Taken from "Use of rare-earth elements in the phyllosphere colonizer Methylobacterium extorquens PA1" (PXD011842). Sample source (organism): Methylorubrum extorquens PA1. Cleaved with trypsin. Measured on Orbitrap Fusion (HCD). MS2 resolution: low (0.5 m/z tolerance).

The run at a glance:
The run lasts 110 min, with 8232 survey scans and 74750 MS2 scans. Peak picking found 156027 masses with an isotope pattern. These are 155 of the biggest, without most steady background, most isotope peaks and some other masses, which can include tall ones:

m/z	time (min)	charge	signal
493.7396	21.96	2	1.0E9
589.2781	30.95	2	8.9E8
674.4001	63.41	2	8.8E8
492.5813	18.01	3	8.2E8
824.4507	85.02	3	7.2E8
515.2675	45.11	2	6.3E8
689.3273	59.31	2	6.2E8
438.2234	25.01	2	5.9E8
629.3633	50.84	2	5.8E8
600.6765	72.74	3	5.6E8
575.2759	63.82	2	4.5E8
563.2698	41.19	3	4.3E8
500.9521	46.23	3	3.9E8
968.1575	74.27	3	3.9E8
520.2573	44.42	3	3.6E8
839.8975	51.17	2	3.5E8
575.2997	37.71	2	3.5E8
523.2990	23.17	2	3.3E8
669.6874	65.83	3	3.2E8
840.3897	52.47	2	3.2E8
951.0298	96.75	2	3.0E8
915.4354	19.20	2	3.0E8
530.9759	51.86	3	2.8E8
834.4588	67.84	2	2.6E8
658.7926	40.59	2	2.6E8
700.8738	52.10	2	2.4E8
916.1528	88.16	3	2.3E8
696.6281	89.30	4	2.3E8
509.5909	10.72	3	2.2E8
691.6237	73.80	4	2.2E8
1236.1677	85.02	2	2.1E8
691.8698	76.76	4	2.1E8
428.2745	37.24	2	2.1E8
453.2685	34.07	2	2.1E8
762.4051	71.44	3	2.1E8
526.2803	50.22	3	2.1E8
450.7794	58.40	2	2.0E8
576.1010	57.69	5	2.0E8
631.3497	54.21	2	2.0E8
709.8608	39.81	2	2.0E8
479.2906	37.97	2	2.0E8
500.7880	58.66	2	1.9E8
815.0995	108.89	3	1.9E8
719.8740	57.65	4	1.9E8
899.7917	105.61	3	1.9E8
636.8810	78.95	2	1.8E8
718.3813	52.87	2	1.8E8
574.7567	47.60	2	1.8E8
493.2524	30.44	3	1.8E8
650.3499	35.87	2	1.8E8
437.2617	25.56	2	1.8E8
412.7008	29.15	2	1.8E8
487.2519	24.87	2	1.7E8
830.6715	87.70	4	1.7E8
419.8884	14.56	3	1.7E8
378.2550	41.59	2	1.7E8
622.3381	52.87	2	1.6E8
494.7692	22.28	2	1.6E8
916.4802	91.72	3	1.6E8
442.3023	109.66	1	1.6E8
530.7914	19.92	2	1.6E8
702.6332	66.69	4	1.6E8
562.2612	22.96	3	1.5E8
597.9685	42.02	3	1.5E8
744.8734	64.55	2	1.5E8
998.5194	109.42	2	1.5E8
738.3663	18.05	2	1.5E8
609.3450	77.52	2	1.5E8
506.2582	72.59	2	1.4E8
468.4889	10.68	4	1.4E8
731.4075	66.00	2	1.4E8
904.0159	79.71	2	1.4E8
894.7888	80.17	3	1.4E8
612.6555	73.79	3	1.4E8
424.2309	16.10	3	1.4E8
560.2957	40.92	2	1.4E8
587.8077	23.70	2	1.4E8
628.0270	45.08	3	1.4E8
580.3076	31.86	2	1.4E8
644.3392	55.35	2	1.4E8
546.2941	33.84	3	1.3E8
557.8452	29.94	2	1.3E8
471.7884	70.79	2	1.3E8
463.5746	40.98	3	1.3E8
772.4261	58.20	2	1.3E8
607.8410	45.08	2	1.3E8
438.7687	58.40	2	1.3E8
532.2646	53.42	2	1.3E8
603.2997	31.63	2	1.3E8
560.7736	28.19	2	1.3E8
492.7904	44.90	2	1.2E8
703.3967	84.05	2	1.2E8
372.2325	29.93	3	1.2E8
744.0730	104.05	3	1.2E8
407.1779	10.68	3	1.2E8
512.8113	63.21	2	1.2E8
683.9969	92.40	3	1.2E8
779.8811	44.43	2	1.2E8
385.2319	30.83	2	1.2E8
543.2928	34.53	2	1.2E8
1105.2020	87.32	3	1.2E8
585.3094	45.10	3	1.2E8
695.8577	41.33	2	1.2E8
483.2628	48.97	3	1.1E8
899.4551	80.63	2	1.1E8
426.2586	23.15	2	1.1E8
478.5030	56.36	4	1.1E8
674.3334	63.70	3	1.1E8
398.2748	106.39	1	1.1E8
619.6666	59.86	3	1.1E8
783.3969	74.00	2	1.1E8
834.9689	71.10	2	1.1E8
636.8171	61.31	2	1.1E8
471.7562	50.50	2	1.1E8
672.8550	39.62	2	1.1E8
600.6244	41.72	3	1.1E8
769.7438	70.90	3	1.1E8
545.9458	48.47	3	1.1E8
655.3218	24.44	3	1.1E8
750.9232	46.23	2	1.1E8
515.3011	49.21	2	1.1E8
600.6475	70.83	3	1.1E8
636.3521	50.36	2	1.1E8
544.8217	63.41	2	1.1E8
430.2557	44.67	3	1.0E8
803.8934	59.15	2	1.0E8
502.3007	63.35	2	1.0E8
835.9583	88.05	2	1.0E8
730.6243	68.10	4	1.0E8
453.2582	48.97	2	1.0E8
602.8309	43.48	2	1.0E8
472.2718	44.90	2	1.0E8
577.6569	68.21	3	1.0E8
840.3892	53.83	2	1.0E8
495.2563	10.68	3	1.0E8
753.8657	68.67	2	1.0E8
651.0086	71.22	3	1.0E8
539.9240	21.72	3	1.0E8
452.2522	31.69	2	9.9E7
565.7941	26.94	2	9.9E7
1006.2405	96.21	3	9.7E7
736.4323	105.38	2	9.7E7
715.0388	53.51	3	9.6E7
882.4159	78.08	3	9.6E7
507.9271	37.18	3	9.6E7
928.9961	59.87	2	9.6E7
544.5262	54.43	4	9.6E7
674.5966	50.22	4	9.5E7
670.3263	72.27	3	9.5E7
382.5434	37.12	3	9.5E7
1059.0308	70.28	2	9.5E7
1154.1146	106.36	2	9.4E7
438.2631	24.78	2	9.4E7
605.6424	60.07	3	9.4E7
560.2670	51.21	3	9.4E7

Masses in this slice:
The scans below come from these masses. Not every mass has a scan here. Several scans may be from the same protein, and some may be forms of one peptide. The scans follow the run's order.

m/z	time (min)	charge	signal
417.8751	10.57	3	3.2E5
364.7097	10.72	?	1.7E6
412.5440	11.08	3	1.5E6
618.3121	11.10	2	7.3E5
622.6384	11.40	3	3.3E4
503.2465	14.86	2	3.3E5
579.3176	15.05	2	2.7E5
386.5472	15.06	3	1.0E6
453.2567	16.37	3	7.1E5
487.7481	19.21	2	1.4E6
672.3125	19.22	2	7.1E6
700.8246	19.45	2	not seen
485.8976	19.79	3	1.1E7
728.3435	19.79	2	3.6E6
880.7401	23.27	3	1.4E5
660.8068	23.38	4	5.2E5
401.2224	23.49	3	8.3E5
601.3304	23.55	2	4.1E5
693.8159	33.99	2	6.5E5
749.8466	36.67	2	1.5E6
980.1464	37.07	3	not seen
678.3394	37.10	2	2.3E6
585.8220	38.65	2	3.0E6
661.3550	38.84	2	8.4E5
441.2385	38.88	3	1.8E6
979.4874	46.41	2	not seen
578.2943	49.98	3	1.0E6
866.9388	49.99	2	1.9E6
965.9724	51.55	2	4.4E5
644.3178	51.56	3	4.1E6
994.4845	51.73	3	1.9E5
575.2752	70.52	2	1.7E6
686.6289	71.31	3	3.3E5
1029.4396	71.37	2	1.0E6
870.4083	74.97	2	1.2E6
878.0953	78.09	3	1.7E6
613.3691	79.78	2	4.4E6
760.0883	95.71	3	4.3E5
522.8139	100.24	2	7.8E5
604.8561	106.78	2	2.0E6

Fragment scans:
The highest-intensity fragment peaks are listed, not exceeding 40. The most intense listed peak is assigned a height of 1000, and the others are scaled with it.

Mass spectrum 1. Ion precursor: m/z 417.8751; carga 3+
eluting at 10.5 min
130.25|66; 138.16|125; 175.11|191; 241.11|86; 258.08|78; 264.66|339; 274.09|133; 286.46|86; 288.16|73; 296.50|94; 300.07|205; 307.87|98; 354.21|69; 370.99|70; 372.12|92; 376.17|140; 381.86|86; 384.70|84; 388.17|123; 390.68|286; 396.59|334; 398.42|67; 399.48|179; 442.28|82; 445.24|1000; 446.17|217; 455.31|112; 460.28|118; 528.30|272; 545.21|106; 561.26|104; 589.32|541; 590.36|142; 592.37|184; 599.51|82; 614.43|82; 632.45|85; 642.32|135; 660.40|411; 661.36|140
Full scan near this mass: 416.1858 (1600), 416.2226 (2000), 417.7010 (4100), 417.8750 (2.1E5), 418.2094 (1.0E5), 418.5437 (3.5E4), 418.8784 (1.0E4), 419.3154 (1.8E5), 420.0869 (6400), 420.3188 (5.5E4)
Peaks accounted for: y1 +R 175.11; y2 +V 274.09; y3 +N 388.17; y4 +G 445.24; y5 +M[Oxidation] 592.37; y7^2+ +EA 396.59; b2 +TR 258.08; b4 +TT 460.28; b5 +E 589.32; b6 +A 660.40; b2-NH3 241.11; b4-H2O 442.28; b6-H2O 642.32; y4 isotope 446.17; b5 isotope 590.36; b6 isotope 661.36
Proposed sequence: TRTTEAM[Oxidation]GNVR 0.99
Protein: ATP synthase subunit b 2 (atpF2, A9VYW8, Methylorubrum extorquens)

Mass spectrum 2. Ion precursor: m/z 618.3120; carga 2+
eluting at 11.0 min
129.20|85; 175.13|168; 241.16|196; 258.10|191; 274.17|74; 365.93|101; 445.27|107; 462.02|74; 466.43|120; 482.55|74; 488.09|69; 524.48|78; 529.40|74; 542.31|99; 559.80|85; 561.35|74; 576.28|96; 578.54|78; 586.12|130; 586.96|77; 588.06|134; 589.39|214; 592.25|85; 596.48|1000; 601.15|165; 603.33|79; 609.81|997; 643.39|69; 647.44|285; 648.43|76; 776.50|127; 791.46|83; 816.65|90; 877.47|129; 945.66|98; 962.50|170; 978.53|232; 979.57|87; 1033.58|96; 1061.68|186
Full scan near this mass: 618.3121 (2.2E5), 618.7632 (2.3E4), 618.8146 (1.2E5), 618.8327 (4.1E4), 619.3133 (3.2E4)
Against scan 1, this peptide measures about 15.99 Da lighter. The peaks in common include scan 1's b2, b5, y1, y2 and y4. Shifted by that mass: that scan's y5 to 576.28.
Peaks accounted for: y1 +R 175.13; y2 +V 274.17; y4 +GN 445.27; y5 +M 576.28; y6 +A 647.44; y7 +E 776.50; y8 +T 877.47; y9 +T 978.53; b2 +TR 258.10; b5 +TTE 589.39; b7 +AM 791.46; b9 +GN 962.50; b10 +V 1061.68; b2-NH3 241.16; b6-NH3 643.39; a5 561.35; a10 1033.58; y6 isotope 648.43; y9 isotope 979.57
Proposed sequence: TRTTEAMGNVR 0.99
Protein: ATP synthase subunit b 2 (atpF2, A9VYW8, Methylorubrum extorquens)

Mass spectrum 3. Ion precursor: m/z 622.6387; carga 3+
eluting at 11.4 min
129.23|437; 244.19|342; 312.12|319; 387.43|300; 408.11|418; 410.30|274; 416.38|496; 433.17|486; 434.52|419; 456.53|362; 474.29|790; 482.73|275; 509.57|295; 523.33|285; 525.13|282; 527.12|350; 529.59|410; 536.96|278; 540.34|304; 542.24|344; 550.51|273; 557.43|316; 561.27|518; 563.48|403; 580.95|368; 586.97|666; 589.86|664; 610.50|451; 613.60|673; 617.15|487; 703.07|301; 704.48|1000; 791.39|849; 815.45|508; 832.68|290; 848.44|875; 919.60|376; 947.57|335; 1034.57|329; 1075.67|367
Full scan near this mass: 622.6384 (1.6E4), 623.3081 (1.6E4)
Peaks accounted for: y7 704.48; y8 +Q 832.68; y9 +D 947.57; y9^2+ 474.29; y11 +GA 1075.67; b3 +RFE 433.17; b4 +Q 561.27; b6 +TE 791.39; b7 +G 848.44; b8 +A 919.60; b9 +D 1034.57; b11^2+ +QG 610.50; a1 or y1-H2O 129.23; y10^2+ or b9-NH3^2+ 509.57
Proposed sequence: RFEQTEGADQGGESVKK 0.99
Protein: NADH-quinone oxidoreductase, E subunit (Mchl_1210, B7KQ62, Methylorubrum extorquens)

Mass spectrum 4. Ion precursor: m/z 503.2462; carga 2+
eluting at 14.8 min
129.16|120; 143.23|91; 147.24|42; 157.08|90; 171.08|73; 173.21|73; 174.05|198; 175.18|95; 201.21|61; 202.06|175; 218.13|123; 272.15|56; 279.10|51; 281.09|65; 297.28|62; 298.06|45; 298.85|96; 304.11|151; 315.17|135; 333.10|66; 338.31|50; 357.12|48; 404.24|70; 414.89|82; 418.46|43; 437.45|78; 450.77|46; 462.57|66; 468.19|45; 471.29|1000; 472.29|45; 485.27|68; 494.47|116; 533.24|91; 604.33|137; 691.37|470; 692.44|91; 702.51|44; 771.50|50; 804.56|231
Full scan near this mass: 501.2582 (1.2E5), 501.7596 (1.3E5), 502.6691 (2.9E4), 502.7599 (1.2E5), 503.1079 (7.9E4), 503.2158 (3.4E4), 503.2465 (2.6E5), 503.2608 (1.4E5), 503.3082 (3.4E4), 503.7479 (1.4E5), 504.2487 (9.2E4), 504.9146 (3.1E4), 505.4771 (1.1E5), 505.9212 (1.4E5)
Peaks accounted for: y1 +K 147.24; y2 +A 218.13; y3 +D 333.10; y4 +A 404.24; y5 +E 533.24; y6 +A 604.33; y7 +S 691.37; y8 +L 804.56; b2 +NS 202.06; b3 +L 315.17; y1-H2O 129.16; y2-NH3 201.21; b3-H2O 297.28; a2 174.05; precursor-H2O^2+ 494.47; y7 isotope 692.44
Proposed sequence: NSLSAEADAK 0.99
Protein: ATP synthase subunit b 2 (atpF2, A9VYW8, Methylorubrum extorquens)

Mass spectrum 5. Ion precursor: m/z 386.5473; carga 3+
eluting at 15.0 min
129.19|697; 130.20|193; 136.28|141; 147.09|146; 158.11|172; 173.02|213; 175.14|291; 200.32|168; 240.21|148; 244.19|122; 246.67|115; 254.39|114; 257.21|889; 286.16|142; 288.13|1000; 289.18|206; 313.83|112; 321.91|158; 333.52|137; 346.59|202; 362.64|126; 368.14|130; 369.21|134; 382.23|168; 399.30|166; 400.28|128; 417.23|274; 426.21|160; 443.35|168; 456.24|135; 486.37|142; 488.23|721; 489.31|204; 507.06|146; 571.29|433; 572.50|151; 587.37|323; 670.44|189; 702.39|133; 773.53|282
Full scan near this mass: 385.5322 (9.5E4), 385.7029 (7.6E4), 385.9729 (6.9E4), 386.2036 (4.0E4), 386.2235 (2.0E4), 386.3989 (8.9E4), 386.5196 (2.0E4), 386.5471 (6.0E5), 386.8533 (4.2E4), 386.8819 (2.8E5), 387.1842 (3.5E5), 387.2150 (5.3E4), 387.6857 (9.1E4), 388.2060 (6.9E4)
Peaks accounted for: y1 +R 175.14; y2 +I 288.13; y3 +E 417.23; y4 +A 488.23; y5 +V 587.37; y6 +D 702.39; y7 +A 773.53; b2 +AG 129.19; b3 +Q 257.21; b5 +KA 456.24; b6 +D 571.29; b6^2+ 286.16; b7 +V 670.44; y1-NH3 158.11; y3-H2O 399.30; b3-NH3 240.21; b4-NH3 368.14; y4 isotope 489.31
Proposed sequence: AGQKADVAEIR 0.99
Protein: Protein-export membrane protein SecF (secF, A0A1S1PA29, Methylorubrum extorquens)

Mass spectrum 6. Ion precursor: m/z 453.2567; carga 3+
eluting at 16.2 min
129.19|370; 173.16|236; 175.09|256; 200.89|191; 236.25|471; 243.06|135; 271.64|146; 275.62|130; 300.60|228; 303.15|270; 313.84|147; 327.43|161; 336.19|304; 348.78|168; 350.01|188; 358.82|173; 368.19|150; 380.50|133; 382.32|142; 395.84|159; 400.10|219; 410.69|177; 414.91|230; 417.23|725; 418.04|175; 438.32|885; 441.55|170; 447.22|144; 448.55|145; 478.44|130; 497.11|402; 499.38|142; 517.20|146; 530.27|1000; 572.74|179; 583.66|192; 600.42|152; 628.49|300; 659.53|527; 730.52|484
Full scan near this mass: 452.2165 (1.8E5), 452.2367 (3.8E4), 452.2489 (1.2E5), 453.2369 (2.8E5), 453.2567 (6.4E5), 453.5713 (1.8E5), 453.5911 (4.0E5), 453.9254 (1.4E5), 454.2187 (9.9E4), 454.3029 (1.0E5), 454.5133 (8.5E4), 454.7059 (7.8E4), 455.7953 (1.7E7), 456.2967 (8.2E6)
Peaks accounted for: y1 +R 175.09; y2 +Q 303.15; y3 +N 417.23; y4 +L 530.27; y5 +E 659.53; y6 +A 730.52; b4 499.38; b5 +E 628.49; b7^2+ +AE 414.91; a1 129.19; precursor-H2O^3+ 447.22; y3 isotope 418.04
Proposed sequence: RKTLEAELNQR 0.99
Protein: ATP synthase subunit b 2 (atpF2, A9VYW8, Methylorubrum extorquens)

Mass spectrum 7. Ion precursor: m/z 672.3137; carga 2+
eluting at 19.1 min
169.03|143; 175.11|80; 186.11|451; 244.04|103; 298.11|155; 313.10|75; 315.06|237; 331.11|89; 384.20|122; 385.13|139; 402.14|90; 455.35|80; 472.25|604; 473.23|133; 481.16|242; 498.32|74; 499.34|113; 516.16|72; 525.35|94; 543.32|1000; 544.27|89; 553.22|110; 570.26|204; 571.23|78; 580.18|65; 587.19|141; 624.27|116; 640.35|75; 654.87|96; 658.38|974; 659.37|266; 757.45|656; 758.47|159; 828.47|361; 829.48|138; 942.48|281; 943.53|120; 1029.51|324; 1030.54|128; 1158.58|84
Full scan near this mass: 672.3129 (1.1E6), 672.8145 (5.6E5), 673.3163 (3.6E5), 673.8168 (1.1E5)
Peaks accounted for: y1 +R 175.11; y4 +PAE 472.25; y5 +A 543.32; y6 +D 658.38; y7 +V 757.45; y8 +A 828.47; y9 +N 942.48; y10 +S 1029.51; y11 +E 1158.58; y11^2+ 580.18; b2 +AN 186.11; b3 +E 315.06; b4 +S 402.14; b5 +N 516.16; b6 +A 587.19; y5-H2O 525.35; y6-H2O 640.35; b2-NH3 169.03; b3-NH3 298.11; b4-H2O 384.20; b4-NH3 385.13; b5-H2O 498.32; b5-NH3 499.34; b6-NH3 570.26; y4 isotope 473.23; y5 isotope 544.27; b6-NH3 isotope 571.23; y6 isotope 659.37; y7 isotope 758.47; y8 isotope 829.48; y9 isotope 943.53; y10 isotope 1030.54
Proposed sequence: ANESNAVDAPAER 0.99
Protein: NADH-quinone oxidoreductase, E subunit (Mchl_1210, B7KQ62, Methylorubrum extorquens)

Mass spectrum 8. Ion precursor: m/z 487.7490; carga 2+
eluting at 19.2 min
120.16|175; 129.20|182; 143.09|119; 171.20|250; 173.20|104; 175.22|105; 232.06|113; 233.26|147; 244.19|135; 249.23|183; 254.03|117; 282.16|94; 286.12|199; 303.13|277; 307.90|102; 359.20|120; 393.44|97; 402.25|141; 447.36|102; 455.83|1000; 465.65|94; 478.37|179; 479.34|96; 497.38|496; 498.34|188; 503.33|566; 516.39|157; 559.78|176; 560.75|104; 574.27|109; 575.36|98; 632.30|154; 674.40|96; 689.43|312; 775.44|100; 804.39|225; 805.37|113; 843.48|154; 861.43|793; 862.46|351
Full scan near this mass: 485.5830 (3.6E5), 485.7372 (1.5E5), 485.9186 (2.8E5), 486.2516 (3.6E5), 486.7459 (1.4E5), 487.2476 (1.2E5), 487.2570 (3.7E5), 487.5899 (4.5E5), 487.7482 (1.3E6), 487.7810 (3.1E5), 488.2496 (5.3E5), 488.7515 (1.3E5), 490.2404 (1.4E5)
Peaks accounted for: y1 +R 175.22; y2 +G 232.06; y3 +A 303.13; y4 +V 402.25; y5 +T 503.33; y6 +E 632.30; y7 +G 689.43; y8 +D 804.39; y9 +G 861.43; b2 +IG 171.20; b3 +D 286.12; a2 143.09; y8 isotope 805.37; y9 isotope 862.46
Proposed sequence: IGDGETVAGR 0.99
Protein: Trehalose 6-phosphate phosphatase (otsB, A0AAX3WDP8, Methylorubrum extorquens)

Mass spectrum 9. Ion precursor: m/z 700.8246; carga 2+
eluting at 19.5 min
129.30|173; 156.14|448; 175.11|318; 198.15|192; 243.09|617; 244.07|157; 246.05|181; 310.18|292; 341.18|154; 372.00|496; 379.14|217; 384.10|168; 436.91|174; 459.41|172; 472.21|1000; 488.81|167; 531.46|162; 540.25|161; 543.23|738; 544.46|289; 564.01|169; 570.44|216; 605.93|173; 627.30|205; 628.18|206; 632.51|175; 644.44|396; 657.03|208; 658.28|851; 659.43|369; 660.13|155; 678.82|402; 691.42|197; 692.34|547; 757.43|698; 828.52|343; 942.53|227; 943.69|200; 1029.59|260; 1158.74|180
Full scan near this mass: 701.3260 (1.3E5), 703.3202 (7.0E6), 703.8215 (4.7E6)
Relative to scan 7, this peptide measures about 57.02 Da heavier. Shared peaks include that scan's y1, y4, y5, y6, y7, y8, y9 and y10. Moved by the same mass: that scan's b2 to 243.09, b3 to 372.00, b6 to 644.44.
Peaks accounted for: y1 +R 175.11; y4 +PAE 472.21; y5 +A 543.23; y6 +D 658.28; y7 +V 757.43; y7^2+ 379.14; y8 +A 828.52; y9 +N 942.53; y10 +S 1029.59; b2 +[Carbamidomethyl]-AN 243.09; b3 +E 372.00; b6 +SNA 644.44; b6-NH3 627.30; y6 isotope 659.43
Proposed sequence: [Carbamidomethyl]-ANESNAVDAPAER 0.85
Protein: NADH-quinone oxidoreductase, E subunit (Mchl_1210, B7KQ62, Methylorubrum extorquens)

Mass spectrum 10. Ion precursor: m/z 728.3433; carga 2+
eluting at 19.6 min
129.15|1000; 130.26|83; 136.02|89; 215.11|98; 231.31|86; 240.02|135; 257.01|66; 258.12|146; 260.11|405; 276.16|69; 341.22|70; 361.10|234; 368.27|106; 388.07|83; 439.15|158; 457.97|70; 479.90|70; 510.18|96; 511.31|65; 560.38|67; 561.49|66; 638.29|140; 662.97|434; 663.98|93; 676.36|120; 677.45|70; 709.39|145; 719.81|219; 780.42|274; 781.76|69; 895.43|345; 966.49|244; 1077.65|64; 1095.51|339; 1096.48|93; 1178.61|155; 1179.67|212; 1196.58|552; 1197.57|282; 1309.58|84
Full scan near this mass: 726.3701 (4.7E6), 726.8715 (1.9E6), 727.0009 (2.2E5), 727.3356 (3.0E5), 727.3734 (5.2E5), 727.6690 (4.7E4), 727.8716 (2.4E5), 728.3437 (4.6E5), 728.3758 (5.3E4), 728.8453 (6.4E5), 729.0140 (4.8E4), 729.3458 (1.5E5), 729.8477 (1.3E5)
Peaks accounted for: y2 +EK 276.16; y3 +Y 439.15; y4 +A 510.18; y6 +GA 638.29; y7 +A 709.39; y8 +A 780.42; y9 +D 895.43; y10 +A 966.49; y11 +E 1095.51; y12 +T 1196.58; y13^2+ +K 662.97; b2 +MK 260.11; b3 +T 361.10; b6 +EAD 676.36; b13 1309.58; y1-H2O 129.15; y2-H2O 258.12; y11-H2O 1077.65; y12-H2O 1178.61; imm. Y 136.02; b6 isotope 677.45; y11 isotope 1096.48; y12 isotope 1197.57
Proposed sequence: MKTEADAAGAAYEK 0.99
Protein: ATP synthase subunit b 2 (atpF2, A9VYW8, Methylorubrum extorquens)

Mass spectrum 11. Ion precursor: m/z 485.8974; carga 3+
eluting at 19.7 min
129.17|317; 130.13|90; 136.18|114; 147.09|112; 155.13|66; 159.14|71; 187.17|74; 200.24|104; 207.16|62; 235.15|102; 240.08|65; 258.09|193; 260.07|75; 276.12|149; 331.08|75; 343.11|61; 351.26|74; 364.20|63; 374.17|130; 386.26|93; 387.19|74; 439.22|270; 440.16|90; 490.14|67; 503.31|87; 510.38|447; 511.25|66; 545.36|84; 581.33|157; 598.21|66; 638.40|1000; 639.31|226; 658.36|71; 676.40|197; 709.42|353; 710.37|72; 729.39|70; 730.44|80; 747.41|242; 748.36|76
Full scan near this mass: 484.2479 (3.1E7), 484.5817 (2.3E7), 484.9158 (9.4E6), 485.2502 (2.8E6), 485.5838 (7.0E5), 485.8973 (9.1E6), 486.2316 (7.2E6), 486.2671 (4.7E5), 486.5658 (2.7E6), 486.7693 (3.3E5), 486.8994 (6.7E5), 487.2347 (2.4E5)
The same neutral mass as scan 10, at another charge and at about the same time. Recurring here: scan 10's b2, b6, y2, y3, y4, y6 and y7.
Peaks accounted for: y1 +K 147.09; y2 +E 276.12; y3 +Y 439.22; y4 +A 510.38; y5 +A 581.33; y6 +G 638.40; y7 +A 709.42; b2 +MK 260.07; b4 +TE 490.14; b6 +AD 676.40; b7 +A 747.41; b7^2+ 374.17; y1-H2O 129.17; y2-H2O 258.09; b6-H2O 658.36; b7-H2O 729.39; imm. Y 136.18; y3 isotope 440.16; y4 isotope 511.25; y6 isotope 639.31; y7 isotope 710.37; b7 isotope 748.36
Proposed sequence: MKTEADAAGAAYEK 0.99
Protein: ATP synthase subunit b 2 (atpF2, A9VYW8, Methylorubrum extorquens)

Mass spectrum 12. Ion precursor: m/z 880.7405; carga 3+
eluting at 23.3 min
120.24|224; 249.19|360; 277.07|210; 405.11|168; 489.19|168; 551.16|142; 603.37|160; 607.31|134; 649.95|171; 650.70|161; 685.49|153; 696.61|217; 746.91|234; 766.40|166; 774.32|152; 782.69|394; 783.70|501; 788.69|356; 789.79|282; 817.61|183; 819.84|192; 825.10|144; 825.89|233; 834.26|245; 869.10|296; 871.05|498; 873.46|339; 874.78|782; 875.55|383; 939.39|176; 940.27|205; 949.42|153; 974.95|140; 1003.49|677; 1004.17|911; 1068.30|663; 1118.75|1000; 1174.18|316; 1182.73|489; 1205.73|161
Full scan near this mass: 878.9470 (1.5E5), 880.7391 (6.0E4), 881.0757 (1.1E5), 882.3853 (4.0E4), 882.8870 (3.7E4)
Peaks accounted for: y8 834.26; y9 +D 949.42; y11 +KK 1205.73; y13^2+ +SV 696.61; y18^2+ 939.39; y19^2+ +A 974.95; y19^3+ 650.70; y20^2+ +G 1003.49; y21^2+ +E 1068.30; y22^2+ +T 1118.75; y23^2+ +Q 1182.73; b2 +FE 277.07; b3 +Q 405.11; b15^2+ 782.69; b19^2+ 1004.17; b4-NH3 489.19; a2 249.19; a5 607.31; y11^2+ or b17^3+ 603.37; precursor-H2O^3+ 874.78
Proposed sequence: FEQTEGADQGGESVKKDEAASTEAR 0.99
Protein: NADH-quinone oxidoreductase, E subunit (Mchl_1210, B7KQ62, Methylorubrum extorquens)

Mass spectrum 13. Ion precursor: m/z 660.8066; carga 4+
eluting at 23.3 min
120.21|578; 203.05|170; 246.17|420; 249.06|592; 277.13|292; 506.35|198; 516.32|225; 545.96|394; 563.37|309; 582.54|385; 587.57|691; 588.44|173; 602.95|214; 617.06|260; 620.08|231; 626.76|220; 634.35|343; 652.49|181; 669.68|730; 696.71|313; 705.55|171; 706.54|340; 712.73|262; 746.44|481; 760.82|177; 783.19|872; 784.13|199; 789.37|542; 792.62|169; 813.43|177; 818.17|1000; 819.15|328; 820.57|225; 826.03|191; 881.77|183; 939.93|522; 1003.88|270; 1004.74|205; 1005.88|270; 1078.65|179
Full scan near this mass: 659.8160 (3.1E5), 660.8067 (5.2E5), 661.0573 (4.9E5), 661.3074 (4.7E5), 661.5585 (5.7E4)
Peaks accounted for: y2 +AR 246.17; y5 +STE 563.37; y6 +A 634.35; y7 +A 705.55; y13^2+ 696.71; y14^2+ +E 760.82; y15^2+ +G 789.37; y16^2+ +G 818.17; y16^3+ 545.96; y17^2+ +Q 881.77; y18^2+ +D 939.93; y18^3+ 626.76; y21^3+ +EGA 712.73; b2 +FE 277.13; b4 +QT 506.35; a2 249.06; y20^3+ or b19^3+ 669.68; y22^3+ or b7-NH3 746.44; b19^2+ or y20^2+ 1003.88; imm. F 120.21
Proposed sequence: FEQTEGADQGGESVKKDEAASTEAR 0.99
Protein: NADH-quinone oxidoreductase, E subunit (Mchl_1210, B7KQ62, Methylorubrum extorquens)

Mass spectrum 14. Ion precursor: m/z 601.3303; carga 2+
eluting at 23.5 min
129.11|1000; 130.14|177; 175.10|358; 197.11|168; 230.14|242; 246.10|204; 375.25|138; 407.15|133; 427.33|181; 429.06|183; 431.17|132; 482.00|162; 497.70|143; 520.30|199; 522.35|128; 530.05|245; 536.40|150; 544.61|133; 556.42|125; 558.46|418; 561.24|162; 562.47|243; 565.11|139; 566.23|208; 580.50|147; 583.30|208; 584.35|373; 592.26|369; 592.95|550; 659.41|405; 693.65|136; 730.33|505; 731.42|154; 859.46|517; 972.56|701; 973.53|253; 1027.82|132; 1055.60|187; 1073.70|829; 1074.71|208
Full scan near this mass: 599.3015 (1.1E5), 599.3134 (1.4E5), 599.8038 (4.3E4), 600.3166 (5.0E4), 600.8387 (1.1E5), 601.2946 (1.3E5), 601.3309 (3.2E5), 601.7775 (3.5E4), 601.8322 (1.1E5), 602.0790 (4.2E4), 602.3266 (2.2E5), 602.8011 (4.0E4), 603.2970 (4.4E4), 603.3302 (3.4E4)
Compared with scan 6, this peptide measures about 156.10 Da lighter. Recurring here: scan 6's y1, y5 and y6.
Peaks accounted for: y1 +R 175.10; y5 659.41; y6 +A 730.33; y7 +E 859.46; y8 +L 972.56; y9 +T 1073.70; b2 +KT 230.14; y9-H2O 1055.60; precursor-H2O^2+ 592.26; y6 isotope 731.42; y8 isotope 973.53; y9 isotope 1074.71
Proposed sequence: KTLEAELNQR 0.99
Protein: ATP synthase subunit b 2 (atpF2, A9VYW8, Methylorubrum extorquens)

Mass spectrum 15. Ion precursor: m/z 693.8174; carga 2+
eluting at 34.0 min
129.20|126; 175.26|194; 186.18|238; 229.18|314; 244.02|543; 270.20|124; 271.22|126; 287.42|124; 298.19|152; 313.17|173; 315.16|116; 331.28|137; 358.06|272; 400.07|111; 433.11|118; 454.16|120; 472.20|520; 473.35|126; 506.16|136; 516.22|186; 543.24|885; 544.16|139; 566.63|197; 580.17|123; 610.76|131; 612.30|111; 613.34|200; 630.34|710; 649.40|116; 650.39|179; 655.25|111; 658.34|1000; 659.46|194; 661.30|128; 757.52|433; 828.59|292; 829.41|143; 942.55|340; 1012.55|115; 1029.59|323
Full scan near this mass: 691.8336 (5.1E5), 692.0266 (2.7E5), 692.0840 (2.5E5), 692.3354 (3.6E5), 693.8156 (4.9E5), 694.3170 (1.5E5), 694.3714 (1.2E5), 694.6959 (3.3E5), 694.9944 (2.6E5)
Compared with scan 9, this peptide measures about 14.01 Da lighter. Recurring here: scan 9's y1, y4, y5, y6, y7, y8, y9 and y10. Shifted by that mass: that scan's b2 to 229.18, b3 to 358.06, b6 to 630.34.
Peaks accounted for: y1 +R 175.26; y4 +PAE 472.20; y5 +A 543.24; y6 +D 658.34; y7 +V 757.52; y8 +A 828.59; y9 +N 942.55; y10 +S 1029.59; y11^2+ +E 580.17; b2 +[Carbamyl]-AN 229.18; b3 +E 358.06; b6 +SNA 630.34; b10 1012.55; b6-H2O 612.30; b6-NH3 613.34; y4 isotope 473.35; y5 isotope 544.16; y6 isotope 659.46; y8 isotope 829.41
Proposed sequence: [Carbamyl]-ANESNAVDAPAER 0.85
Protein: NADH-quinone oxidoreductase, E subunit (Mchl_1210, B7KQ62, Methylorubrum extorquens)

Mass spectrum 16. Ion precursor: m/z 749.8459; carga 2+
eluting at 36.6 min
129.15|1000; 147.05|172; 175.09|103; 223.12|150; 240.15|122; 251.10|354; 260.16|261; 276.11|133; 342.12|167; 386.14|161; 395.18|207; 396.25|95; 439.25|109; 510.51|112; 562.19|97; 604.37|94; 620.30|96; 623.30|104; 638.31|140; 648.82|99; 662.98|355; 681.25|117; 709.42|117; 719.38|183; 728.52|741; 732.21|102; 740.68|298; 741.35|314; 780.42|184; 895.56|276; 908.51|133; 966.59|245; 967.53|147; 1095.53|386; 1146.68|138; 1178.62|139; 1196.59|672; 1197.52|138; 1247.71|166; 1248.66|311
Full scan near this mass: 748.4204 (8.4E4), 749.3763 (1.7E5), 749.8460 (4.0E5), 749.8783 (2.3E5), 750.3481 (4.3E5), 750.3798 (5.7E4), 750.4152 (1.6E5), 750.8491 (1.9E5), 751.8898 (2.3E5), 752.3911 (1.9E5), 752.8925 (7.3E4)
Relative to scan 10, the neutral mass is about 43.01 Da heavier. Recurring here: scan 10's y6, y7, y8, y9, y10, y11, y12 and y13^2+. Shifted by that mass: that scan's b6 to 719.38.
Peaks accounted for: y2 +EK 276.11; y3 +Y 439.25; y6 +GAA 638.31; y7 +A 709.42; y8 +A 780.42; y9 +D 895.56; y10 +A 966.59; y11 +E 1095.53; y12 +T 1196.59; y13^2+ +K 662.98; b1 +[Carbamyl]-M 175.09; b5 604.37; b6 +D 719.38; y1-H2O 129.15; y6-H2O 620.30; y12-H2O 1178.62; b3-H2O 386.14; a1 or y1 147.05; precursor-H2O^2+ 740.68; y10 isotope 967.53; y12 isotope 1197.52
Proposed sequence: [Carbamyl]-MKTEADAAGAAYEK 0.80
Protein: ATP synthase subunit b 2 (atpF2, A9VYW8, Methylorubrum extorquens), if the peptide is right

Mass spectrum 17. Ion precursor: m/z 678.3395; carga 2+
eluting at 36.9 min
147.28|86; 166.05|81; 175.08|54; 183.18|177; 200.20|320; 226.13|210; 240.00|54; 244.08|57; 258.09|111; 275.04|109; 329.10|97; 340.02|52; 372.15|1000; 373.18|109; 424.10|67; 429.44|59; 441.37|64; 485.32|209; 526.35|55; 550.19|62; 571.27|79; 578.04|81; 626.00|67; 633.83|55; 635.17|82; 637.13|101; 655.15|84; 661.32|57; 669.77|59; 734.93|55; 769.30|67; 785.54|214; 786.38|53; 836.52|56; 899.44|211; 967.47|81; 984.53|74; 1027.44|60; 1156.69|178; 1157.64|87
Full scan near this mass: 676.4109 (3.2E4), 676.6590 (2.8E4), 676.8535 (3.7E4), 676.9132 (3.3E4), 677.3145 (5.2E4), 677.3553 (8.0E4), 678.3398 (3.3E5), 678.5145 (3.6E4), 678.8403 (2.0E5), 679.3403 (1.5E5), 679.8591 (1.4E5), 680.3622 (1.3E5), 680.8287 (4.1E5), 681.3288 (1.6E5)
Peaks accounted for: y1 +K 147.28; y2 +Q 275.04; y3 +P 372.15; y4 +L 485.32; y7 +GGW 785.54; y8 +N 899.44; y9 +Q 1027.44; y10 +E 1156.69; b2 +AQ 200.20; b3 +E 329.10; b5 +QN 571.27; b9 984.53; y2-NH3 258.09; y11-H2O^2+ 633.83; b2-NH3 183.18; b9-NH3 967.47; y3 isotope 373.18; y7 isotope 786.38; y10 isotope 1157.64
Proposed sequence: AQEQNGGWLPQK 0.99
Protein: NADH-quinone oxidoreductase, E subunit (Mchl_1210, B7KQ62, Methylorubrum extorquens)

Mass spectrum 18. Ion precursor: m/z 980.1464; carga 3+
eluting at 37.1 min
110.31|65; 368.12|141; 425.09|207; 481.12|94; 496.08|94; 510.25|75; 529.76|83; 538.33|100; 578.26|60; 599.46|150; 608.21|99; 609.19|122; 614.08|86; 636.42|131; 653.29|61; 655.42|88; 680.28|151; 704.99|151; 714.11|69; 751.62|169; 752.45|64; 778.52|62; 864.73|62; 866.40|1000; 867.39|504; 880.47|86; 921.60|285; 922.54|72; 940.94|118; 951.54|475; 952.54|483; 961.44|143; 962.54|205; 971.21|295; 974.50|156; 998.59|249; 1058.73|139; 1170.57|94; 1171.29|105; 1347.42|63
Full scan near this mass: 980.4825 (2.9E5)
Peaks accounted for: y9 998.59; y19^2+ 940.94; y23^2+ 1170.57; b5 599.46; b9 1058.73; b9^2+ 529.76; b10^2+ +P 578.26; b11^2+ +A 614.08; b13^2+ +TV 714.11; b16^3+ +GAG 538.33; b19^2+ +DDV 971.21; b20^3+ +P 680.28; b26^2+ 1347.42; b8 or b18^2+ 921.60; precursor-H2O^3+ 974.50; imm. H 110.31
Proposed sequence: VLRTEPPQHPATVGAGDDVPEGENPEAR 0.90
Protein: NADH-quinone oxidoreductase, E subunit (Mchl_1210, B7KQ62, Methylorubrum extorquens)

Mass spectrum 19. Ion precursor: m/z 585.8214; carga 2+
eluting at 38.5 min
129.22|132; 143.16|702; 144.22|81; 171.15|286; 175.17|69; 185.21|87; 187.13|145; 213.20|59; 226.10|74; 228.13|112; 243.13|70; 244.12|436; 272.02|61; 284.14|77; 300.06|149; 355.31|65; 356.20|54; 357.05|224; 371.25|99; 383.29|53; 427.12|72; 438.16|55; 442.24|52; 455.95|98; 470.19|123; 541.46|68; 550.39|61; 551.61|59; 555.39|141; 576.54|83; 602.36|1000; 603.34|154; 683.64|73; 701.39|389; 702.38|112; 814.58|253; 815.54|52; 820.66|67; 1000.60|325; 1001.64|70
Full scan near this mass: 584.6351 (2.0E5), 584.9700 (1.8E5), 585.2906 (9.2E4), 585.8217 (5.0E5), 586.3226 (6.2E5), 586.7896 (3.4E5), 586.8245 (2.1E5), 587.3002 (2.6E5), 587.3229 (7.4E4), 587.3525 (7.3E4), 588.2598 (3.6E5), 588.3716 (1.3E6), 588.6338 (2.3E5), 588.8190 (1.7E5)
Peaks accounted for: y6 602.36; y7 +V 701.39; y8 +I 814.58; y10 +GE 1000.60; y11^2+ +V 550.39; b2 +AV 171.15; b3 +G 228.13; b4 +E 357.05; b5 +I 470.19; y1-H2O 129.22; a2 143.16; a5 442.24; y6 isotope 603.34; y7 isotope 702.38; y8 isotope 815.54; y10 isotope 1001.64
Proposed sequence: AVGEIVPADATK 0.99
Protein: Trehalose 6-phosphate phosphatase (otsB, A0AAX3WDP8, Methylorubrum extorquens)

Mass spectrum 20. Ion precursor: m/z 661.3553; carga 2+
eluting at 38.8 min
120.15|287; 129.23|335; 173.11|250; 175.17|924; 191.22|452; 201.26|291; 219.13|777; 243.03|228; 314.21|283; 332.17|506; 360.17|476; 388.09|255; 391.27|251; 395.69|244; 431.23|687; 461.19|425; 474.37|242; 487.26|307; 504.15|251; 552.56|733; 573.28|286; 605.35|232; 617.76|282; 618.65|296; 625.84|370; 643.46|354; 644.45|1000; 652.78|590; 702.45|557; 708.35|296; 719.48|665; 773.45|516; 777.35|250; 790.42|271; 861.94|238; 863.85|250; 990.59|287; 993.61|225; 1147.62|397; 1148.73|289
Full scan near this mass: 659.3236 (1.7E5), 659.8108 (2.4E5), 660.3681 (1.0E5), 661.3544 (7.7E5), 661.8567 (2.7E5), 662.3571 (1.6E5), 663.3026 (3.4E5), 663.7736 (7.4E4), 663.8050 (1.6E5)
Peaks accounted for: y1 +R 175.17; y3 +GR 388.09; y6 +PYA 719.48; y6^2+ 360.17; y7 +A 790.42; y7^2+ 395.69; y8^2+ +A 431.23; y9 +E 990.59; y10^2+ +L 552.56; y11^2+ +F 625.84; b2 +AF 219.13; b3 +L 332.17; b4 +E 461.19; b11 1147.62; y5-NH3 605.35; y6-NH3 702.45; y7-NH3 773.45; b2-H2O 201.26; a2 191.22; b3-H2O or y2-NH3 314.21; precursor-H2O^2+ 652.78; imm. F 120.15; b11 isotope 1148.73
Proposed sequence: AFLEAAPYAGRR 0.99
Protein: Trehalose 6-phosphate phosphatase (otsB, A0AAX3WDP8, Methylorubrum extorquens)

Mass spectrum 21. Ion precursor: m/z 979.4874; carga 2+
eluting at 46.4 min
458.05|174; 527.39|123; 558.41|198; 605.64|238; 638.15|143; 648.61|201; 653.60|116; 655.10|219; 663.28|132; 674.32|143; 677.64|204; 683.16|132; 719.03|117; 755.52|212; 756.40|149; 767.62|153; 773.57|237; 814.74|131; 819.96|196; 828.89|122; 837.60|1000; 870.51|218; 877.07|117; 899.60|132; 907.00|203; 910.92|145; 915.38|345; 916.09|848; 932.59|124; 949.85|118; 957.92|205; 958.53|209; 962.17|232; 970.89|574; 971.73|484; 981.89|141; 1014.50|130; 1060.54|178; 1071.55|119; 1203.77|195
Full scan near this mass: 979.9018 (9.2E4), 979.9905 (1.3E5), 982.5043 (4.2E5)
Peaks accounted for: y5 605.64; y8 +PDD 932.59; y10 +DR 1203.77; b7 755.52; b8 +D 870.51; precursor-H2O^2+ 970.89
Proposed sequence: GLDTPRDDRPDDLTMIK 0.90
Protein: NADH-quinone oxidoreductase, E subunit (Mchl_1210, B7KQ62, Methylorubrum extorquens)

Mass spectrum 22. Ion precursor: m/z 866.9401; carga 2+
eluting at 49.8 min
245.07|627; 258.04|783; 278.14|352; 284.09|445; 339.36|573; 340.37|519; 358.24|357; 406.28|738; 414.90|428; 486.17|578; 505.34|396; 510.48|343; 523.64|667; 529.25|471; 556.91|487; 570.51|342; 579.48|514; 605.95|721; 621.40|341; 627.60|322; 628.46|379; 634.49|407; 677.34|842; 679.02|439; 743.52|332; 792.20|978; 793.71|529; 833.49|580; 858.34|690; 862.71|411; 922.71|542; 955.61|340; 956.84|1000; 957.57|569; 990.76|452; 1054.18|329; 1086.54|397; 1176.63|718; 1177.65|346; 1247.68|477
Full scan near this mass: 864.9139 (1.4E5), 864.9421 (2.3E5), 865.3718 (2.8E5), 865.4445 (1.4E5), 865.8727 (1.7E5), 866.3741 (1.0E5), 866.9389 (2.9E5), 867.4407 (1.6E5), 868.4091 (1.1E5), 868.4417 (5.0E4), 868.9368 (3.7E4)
Peaks accounted for: y3 +MQK 406.28; y4 +V 505.34; y6 +TA 677.34; y8 +GQ 862.71; y9 +Q 990.76; y11 +GE 1176.63; y12 +A 1247.68; y15^2+ +PLQ 793.71; b2 +FP 245.07; b3 +L 358.24; b4 +Q 486.17; b7 +AGE 743.52; precursor-H2O^2+ 858.34; y11 isotope 1177.65
Proposed sequence: FPLQAGEQGQTAVMQK 0.99
Protein: Protein-export membrane protein SecF (secF, A0A1S1PA29, Methylorubrum extorquens)

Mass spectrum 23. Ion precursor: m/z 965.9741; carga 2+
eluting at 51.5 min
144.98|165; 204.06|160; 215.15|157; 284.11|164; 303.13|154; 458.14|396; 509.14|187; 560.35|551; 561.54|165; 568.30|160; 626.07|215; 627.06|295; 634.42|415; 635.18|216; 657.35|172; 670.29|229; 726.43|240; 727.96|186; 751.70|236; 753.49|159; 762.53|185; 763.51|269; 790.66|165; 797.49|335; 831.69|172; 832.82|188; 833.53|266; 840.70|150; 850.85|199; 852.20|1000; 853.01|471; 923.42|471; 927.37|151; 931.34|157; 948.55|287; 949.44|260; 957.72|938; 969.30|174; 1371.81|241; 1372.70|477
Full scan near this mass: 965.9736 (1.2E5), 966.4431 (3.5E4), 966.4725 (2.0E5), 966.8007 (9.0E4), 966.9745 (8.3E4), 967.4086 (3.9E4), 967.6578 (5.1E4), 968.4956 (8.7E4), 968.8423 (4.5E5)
Peaks accounted for: y6 560.35; y8 +SD 762.53; y9 +A 833.53; y16^2+ 852.20; b12 1371.81; y2-NH3 215.15; y7-H2O 657.35; b6-NH3 797.49; y6 isotope 561.54
Proposed sequence: IDRENWVGQASDLAGSRG 0.90
Protein: NADH-quinone oxidoreductase, E subunit (Mchl_1210, B7KQ62, Methylorubrum extorquens)

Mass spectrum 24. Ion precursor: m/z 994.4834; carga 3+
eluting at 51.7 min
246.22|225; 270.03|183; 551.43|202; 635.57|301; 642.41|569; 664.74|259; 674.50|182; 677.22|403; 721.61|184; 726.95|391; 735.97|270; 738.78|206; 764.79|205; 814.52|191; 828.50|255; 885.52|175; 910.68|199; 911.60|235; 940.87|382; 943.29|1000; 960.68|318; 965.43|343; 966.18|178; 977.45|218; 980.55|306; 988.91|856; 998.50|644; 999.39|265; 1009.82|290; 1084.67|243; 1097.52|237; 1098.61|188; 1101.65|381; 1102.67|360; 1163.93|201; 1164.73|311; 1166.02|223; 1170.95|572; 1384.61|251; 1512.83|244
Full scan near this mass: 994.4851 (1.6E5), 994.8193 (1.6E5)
Peaks accounted for: y2 +AR 246.22; y9 998.50; y10 +V 1097.52; y13 +GDD 1384.61; y15 +GA 1512.83; y19^2+ 940.87; y20^2+ +H 1009.82; y23^2+ +PPQ 1170.95; b5 642.41; b9 1101.65; b9^2+ 551.43; b11^2+ +PA 635.57; b17^2+ 885.52; b18^2+ +D 943.29; b9-NH3 1084.67; precursor-H2O^3+ 988.91; y9 isotope 999.39; y10 isotope 1098.61
Proposed sequence: [Carbamyl]-VLRTEPPQHPATVGAGDDVPEGENPEAR 0.25
Protein: NADH-quinone oxidoreductase, E subunit (Mchl_1210, B7KQ62, Methylorubrum extorquens), if the peptide is right

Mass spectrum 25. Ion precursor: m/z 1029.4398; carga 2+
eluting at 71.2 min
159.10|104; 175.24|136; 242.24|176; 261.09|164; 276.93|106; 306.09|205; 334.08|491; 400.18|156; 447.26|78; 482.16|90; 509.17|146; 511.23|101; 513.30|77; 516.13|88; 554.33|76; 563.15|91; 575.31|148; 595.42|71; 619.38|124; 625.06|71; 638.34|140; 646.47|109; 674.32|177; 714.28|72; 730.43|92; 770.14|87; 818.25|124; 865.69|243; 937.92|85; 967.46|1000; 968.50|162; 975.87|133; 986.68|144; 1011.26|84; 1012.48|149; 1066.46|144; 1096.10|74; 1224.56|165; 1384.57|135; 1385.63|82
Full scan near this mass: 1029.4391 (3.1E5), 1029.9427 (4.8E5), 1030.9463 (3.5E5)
Peaks accounted for: y5 595.42; y8 +PC[Carbamidomethyl]D 967.46; y9 +V 1066.46; y11 +GT 1224.56; y12 +C[Carbamidomethyl] 1384.57; b2 +FW 334.08; b3 +I 447.26; b4 +Q 575.31; b5 +V 674.32; a2 306.09; a5 646.47; imm. W 159.10; y8 isotope 968.50; y12 isotope 1385.63
Proposed sequence: FWIQVC[Carbamidomethyl]GTVPC[Carbamidomethyl]DC[Carbamidomethyl]C[Carbamidomethyl]GAK 0.99
Protein: NADH-quinone oxidoreductase, E subunit (Mchl_1210, B7KQ62, Methylorubrum extorquens)

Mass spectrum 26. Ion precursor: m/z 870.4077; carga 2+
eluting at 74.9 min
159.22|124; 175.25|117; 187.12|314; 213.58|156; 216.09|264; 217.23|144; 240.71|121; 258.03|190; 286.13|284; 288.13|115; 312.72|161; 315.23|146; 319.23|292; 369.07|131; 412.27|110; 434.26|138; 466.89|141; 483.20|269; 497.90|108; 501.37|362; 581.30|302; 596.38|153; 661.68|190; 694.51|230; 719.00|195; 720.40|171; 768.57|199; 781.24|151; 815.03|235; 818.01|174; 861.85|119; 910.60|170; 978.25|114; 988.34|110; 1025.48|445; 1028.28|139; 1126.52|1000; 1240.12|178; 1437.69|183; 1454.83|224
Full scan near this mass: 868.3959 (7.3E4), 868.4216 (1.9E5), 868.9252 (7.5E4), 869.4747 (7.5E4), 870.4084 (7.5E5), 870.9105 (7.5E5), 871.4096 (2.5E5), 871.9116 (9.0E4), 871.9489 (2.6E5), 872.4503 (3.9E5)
Peaks accounted for: y1 +R 175.25; y3 +GS 319.23; y4 +D 434.26; y5 +F 581.30; y6 +L 694.51; y7 +S 781.24; y8 +E 910.60; y9 +D 1025.48; y10 +T 1126.52; y13 +NTL 1454.83; b2 +DA 187.12; b3 +V 286.13; b5 +NT 501.37; y13-NH3 1437.69; y13-H2O^2+ 719.00; y14-H2O^2+ 768.57; b5-H2O 483.20; b6-H2O 596.38; a2 159.22; a3 258.03
Proposed sequence: DAVNTLTDESLFDGSR 0.99
Protein: NADH-quinone oxidoreductase, E subunit (Mchl_1210, B7KQ62, Methylorubrum extorquens)

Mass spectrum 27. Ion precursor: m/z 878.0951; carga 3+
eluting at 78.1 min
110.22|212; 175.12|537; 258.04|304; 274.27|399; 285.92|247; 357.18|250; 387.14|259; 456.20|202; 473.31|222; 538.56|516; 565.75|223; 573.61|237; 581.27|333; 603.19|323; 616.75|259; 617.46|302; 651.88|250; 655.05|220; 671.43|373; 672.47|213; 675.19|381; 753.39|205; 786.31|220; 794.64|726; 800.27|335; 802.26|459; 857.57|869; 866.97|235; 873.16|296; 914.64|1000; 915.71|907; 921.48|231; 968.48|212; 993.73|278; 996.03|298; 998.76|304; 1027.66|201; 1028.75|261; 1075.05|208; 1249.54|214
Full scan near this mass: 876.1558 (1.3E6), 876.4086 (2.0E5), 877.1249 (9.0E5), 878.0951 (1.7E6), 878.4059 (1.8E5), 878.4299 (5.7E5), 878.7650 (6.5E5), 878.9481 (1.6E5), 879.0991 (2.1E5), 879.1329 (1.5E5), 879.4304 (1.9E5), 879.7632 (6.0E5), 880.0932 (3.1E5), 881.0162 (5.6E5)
Peaks accounted for: y1 +R 175.12; y2 +V 274.27; y3 +L 387.14; y6 +GQV 671.43; y7 +E 800.27; y8 +G 857.57; y9 +G 914.64; y10 +L 1027.66; b12 1249.54; b13^2+ +V 675.19; y19-H2O^2+ 993.73; b15-H2O^2+ 794.64; b12-NH3^2+ or b12-H2O^2+ 616.75; imm. H 110.22; y6 isotope 672.47
Proposed sequence: HTAN[Deamidated]GFGFGETEVQELGGEGQVLVR 0.70
Protein: Protein-export membrane protein SecF (secF, A0A1S1PA29, Methylorubrum extorquens), if the peptide is right

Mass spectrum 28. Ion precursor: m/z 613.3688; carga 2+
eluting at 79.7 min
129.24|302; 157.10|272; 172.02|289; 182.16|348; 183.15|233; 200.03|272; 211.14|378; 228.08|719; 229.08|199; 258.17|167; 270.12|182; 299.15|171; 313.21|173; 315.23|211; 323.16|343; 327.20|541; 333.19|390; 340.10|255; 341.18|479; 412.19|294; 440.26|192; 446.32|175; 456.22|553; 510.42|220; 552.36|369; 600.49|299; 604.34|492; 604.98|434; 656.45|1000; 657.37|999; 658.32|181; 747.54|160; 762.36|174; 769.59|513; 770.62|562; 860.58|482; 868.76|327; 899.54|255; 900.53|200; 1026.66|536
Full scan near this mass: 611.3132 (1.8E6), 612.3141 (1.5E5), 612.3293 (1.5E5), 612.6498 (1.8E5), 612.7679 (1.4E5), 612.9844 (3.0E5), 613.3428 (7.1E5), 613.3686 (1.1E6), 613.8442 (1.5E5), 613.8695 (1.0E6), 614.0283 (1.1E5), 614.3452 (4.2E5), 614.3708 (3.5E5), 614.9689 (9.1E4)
Peaks accounted for: y2 +WK 333.19; y3 +L 446.32; y5 +PL 656.45; y6 +I 769.59; y7 +V 868.76; y9 +SA 1026.66; b2 +QA 200.03; y2-H2O 315.23; b2-H2O 182.16; b3-NH3 270.12; b4-H2O 340.10; b4-NH3 341.18; b5-NH3 440.26; b6-H2O 552.36; a2 172.02; precursor-H2O^2+ 604.34
Proposed sequence: QASAVIPLLWK 0.99
Protein: NADH-quinone oxidoreductase, E subunit (Mchl_1210, B7KQ62, Methylorubrum extorquens)

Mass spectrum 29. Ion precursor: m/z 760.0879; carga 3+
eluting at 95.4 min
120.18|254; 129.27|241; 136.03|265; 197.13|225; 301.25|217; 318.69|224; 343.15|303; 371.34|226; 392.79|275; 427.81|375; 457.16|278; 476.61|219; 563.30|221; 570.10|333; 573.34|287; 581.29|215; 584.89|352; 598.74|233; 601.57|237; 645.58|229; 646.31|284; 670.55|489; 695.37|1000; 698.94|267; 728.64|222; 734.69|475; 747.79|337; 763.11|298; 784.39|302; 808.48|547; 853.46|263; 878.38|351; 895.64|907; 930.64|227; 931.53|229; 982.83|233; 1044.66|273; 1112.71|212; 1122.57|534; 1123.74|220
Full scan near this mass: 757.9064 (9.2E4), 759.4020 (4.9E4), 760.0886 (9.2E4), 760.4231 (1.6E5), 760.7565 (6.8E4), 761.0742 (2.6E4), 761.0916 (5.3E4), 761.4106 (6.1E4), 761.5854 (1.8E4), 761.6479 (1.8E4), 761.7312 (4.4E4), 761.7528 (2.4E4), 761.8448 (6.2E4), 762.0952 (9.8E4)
Peaks accounted for: y5 581.29; y6 +N 695.37; y7 +I 808.48; y8 +S 895.64; y10 +NL 1122.57; b8 930.64; y5-H2O 563.30; b10-H2O^2+ 570.10; b3^2+ or y3^2+ 197.13; imm. Y 136.03; y10 isotope 1123.74
Proposed sequence: YKTIPVVELLNLSINSTMSR 0.90
Protein: Protein-export membrane protein SecF (secF, A0A1S1PA29, Methylorubrum extorquens)

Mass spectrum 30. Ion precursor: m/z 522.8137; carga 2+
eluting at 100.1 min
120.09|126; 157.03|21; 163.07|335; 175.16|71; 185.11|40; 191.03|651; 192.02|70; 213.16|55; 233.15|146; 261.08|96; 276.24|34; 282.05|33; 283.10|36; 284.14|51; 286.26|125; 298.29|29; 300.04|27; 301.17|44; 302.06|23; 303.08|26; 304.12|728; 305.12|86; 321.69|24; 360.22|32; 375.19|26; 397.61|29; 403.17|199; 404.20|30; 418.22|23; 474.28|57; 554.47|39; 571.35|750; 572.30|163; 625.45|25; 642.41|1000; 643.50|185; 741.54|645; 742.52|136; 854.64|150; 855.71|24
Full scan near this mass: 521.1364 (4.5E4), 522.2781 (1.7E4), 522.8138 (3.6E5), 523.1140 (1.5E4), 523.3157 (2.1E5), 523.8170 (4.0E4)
Peaks accounted for: none
Proposed sequence: unassigned

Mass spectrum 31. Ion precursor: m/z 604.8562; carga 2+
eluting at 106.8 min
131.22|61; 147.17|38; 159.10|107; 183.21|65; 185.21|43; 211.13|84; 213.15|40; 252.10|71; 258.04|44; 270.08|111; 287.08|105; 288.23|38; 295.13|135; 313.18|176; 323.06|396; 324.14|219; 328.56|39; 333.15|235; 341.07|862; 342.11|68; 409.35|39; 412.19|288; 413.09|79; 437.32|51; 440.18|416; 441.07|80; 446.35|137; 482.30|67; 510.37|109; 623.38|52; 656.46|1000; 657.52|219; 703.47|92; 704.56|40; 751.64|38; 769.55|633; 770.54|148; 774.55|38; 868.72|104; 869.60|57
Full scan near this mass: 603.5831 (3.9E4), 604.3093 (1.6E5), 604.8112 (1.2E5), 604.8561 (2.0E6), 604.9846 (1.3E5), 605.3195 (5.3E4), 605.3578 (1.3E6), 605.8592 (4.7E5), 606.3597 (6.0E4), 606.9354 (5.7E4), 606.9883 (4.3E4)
Relative to scan 28, the neutral mass is about 17.03 Da lighter. Recurring here: that scan's y2, y3, y5, y6 and y7. Moved by the same mass: that scan's b2 to 183.21.
Peaks accounted for: y1 +K 147.17; y2 +W 333.15; y3 +L 446.35; y5 +PL 656.46; y6 +I 769.55; y7 +V 868.72; b2 +[Gln->pyro-Glu]-QA 183.21; b3 +S 270.08; b4 +A 341.07; b5 +V 440.18; b3-H2O 252.10; b4-H2O 323.06; a4 313.18; a5 412.19; imm. W 159.10; b5 isotope 441.07; y5 isotope 657.52; y6 isotope 770.54; y7 isotope 869.60
Proposed sequence: [Gln->pyro-Glu]-QASAVIPLLWK 0.99
Protein: NADH-quinone oxidoreductase, E subunit (Mchl_1210, B7KQ62, Methylorubrum extorquens)

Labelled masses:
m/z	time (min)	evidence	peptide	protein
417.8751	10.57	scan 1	TRTTEAM[Oxidation]GNVR	atpF2
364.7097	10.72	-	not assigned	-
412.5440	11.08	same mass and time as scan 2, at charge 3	TRTTEAMGNVR	atpF2
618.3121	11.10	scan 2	TRTTEAMGNVR	atpF2
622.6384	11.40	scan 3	RFEQTEGADQGGESVKK	NADH-quinone oxidoreductase, E subunit (B7KQ62)
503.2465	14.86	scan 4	NSLSAEADAK	atpF2
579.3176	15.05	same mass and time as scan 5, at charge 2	AGQKADVAEIR	secF
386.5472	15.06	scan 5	AGQKADVAEIR	secF
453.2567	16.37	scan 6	RKTLEAELNQR	atpF2
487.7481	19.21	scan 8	IGDGETVAGR	otsB
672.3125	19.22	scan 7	ANESNAVDAPAER	NADH-quinone oxidoreductase, E subunit (B7KQ62)
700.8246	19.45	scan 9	[Carbamidomethyl]-ANESNAVDAPAER	NADH-quinone oxidoreductase, E subunit (B7KQ62)
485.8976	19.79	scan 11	MKTEADAAGAAYEK	atpF2
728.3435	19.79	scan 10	MKTEADAAGAAYEK	atpF2
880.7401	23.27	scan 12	FEQTEGADQGGESVKKDEAASTEAR	NADH-quinone oxidoreductase, E subunit (B7KQ62)
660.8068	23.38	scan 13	FEQTEGADQGGESVKKDEAASTEAR	NADH-quinone oxidoreductase, E subunit (B7KQ62)
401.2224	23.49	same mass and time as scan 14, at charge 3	KTLEAELNQR	atpF2
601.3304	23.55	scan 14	KTLEAELNQR	atpF2
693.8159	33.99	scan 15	[Carbamyl]-ANESNAVDAPAER	NADH-quinone oxidoreductase, E subunit (B7KQ62)
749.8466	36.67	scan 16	[Carbamyl]-MKTEADAAGAAYEK (uncertain)	atpF2, if the peptide is right
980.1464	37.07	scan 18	VLRTEPPQHPATVGAGDDVPEGENPEAR	NADH-quinone oxidoreductase, E subunit (B7KQ62)
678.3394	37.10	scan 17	AQEQNGGWLPQK	NADH-quinone oxidoreductase, E subunit (B7KQ62)
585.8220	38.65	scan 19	AVGEIVPADATK	otsB
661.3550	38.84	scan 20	AFLEAAPYAGRR	otsB
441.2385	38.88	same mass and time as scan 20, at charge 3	AFLEAAPYAGRR	otsB
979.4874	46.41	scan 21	GLDTPRDDRPDDLTMIK	NADH-quinone oxidoreductase, E subunit (B7KQ62)
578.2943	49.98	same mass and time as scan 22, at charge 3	FPLQAGEQGQTAVMQK	secF
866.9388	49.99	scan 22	FPLQAGEQGQTAVMQK	secF
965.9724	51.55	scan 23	IDRENWVGQASDLAGSRG	NADH-quinone oxidoreductase, E subunit (B7KQ62)
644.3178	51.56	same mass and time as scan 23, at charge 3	IDRENWVGQASDLAGSRG	NADH-quinone oxidoreductase, E subunit (B7KQ62)
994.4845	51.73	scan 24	[Carbamyl]-VLRTEPPQHPATVGAGDDVPEGENPEAR (only a guess)	NADH-quinone oxidoreductase, E subunit (B7KQ62), if the peptide is right
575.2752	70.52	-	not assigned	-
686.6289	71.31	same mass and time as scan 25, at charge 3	FWIQVC[Carbamidomethyl]GTVPC[Carbamidomethyl]DC[Carbamidomethyl]C[Carbamidomethyl]GAK	NADH-quinone oxidoreductase, E subunit (B7KQ62)
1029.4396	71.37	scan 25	FWIQVC[Carbamidomethyl]GTVPC[Carbamidomethyl]DC[Carbamidomethyl]C[Carbamidomethyl]GAK	NADH-quinone oxidoreductase, E subunit (B7KQ62)
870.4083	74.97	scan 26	DAVNTLTDESLFDGSR	NADH-quinone oxidoreductase, E subunit (B7KQ62)
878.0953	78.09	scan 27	HTAN[Deamidated]GFGFGETEVQELGGEGQVLVR (uncertain)	secF, if the peptide is right
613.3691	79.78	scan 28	QASAVIPLLWK	NADH-quinone oxidoreductase, E subunit (B7KQ62)
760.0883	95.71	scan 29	YKTIPVVELLNLSINSTMSR	secF
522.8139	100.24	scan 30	not assigned	-
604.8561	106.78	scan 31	[Gln->pyro-Glu]-QASAVIPLLWK	NADH-quinone oxidoreductase, E subunit (B7KQ62)

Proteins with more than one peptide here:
- Scans 1, 2, 4, 6, 10, 11 and 14: 5 peptides of ATP synthase subunit b 2 (atpF2, A9VYW8, Methylorubrum extorquens). These scans cover residues 95-108, 126-146 and 156-166 of its 201 residues. Scan 16 may belong here too.
- Scans 3, 7, 9, 12, 13, 15, 17, 18, 21, 23, 25, 26, 28 and 31: 10 peptides of NADH-quinone oxidoreductase, E subunit (Mchl_1210, B7KQ62, Methylorubrum extorquens). These scans cover residues 38-60, 94-110, 192-207, 214-239, 254-266, 300-327, 337-353 and 395-412 of its 412 residues. Scan 24 may belong here too.
- Scans 5, 22 and 29: 3 peptides of Protein-export membrane protein SecF (secF, A0A1S1PA29, Methylorubrum extorquens). These scans cover residues 60-70, 96-111 and 222-241 of its 314 residues. Scan 27 may belong here too.
- Scans 8, 19 and 20: 3 peptides of Trehalose 6-phosphate phosphatase (otsB, A0AAX3WDP8, Methylorubrum extorquens). These scans cover residues 158-169, 175-186 and 213-222 of its 251 residues.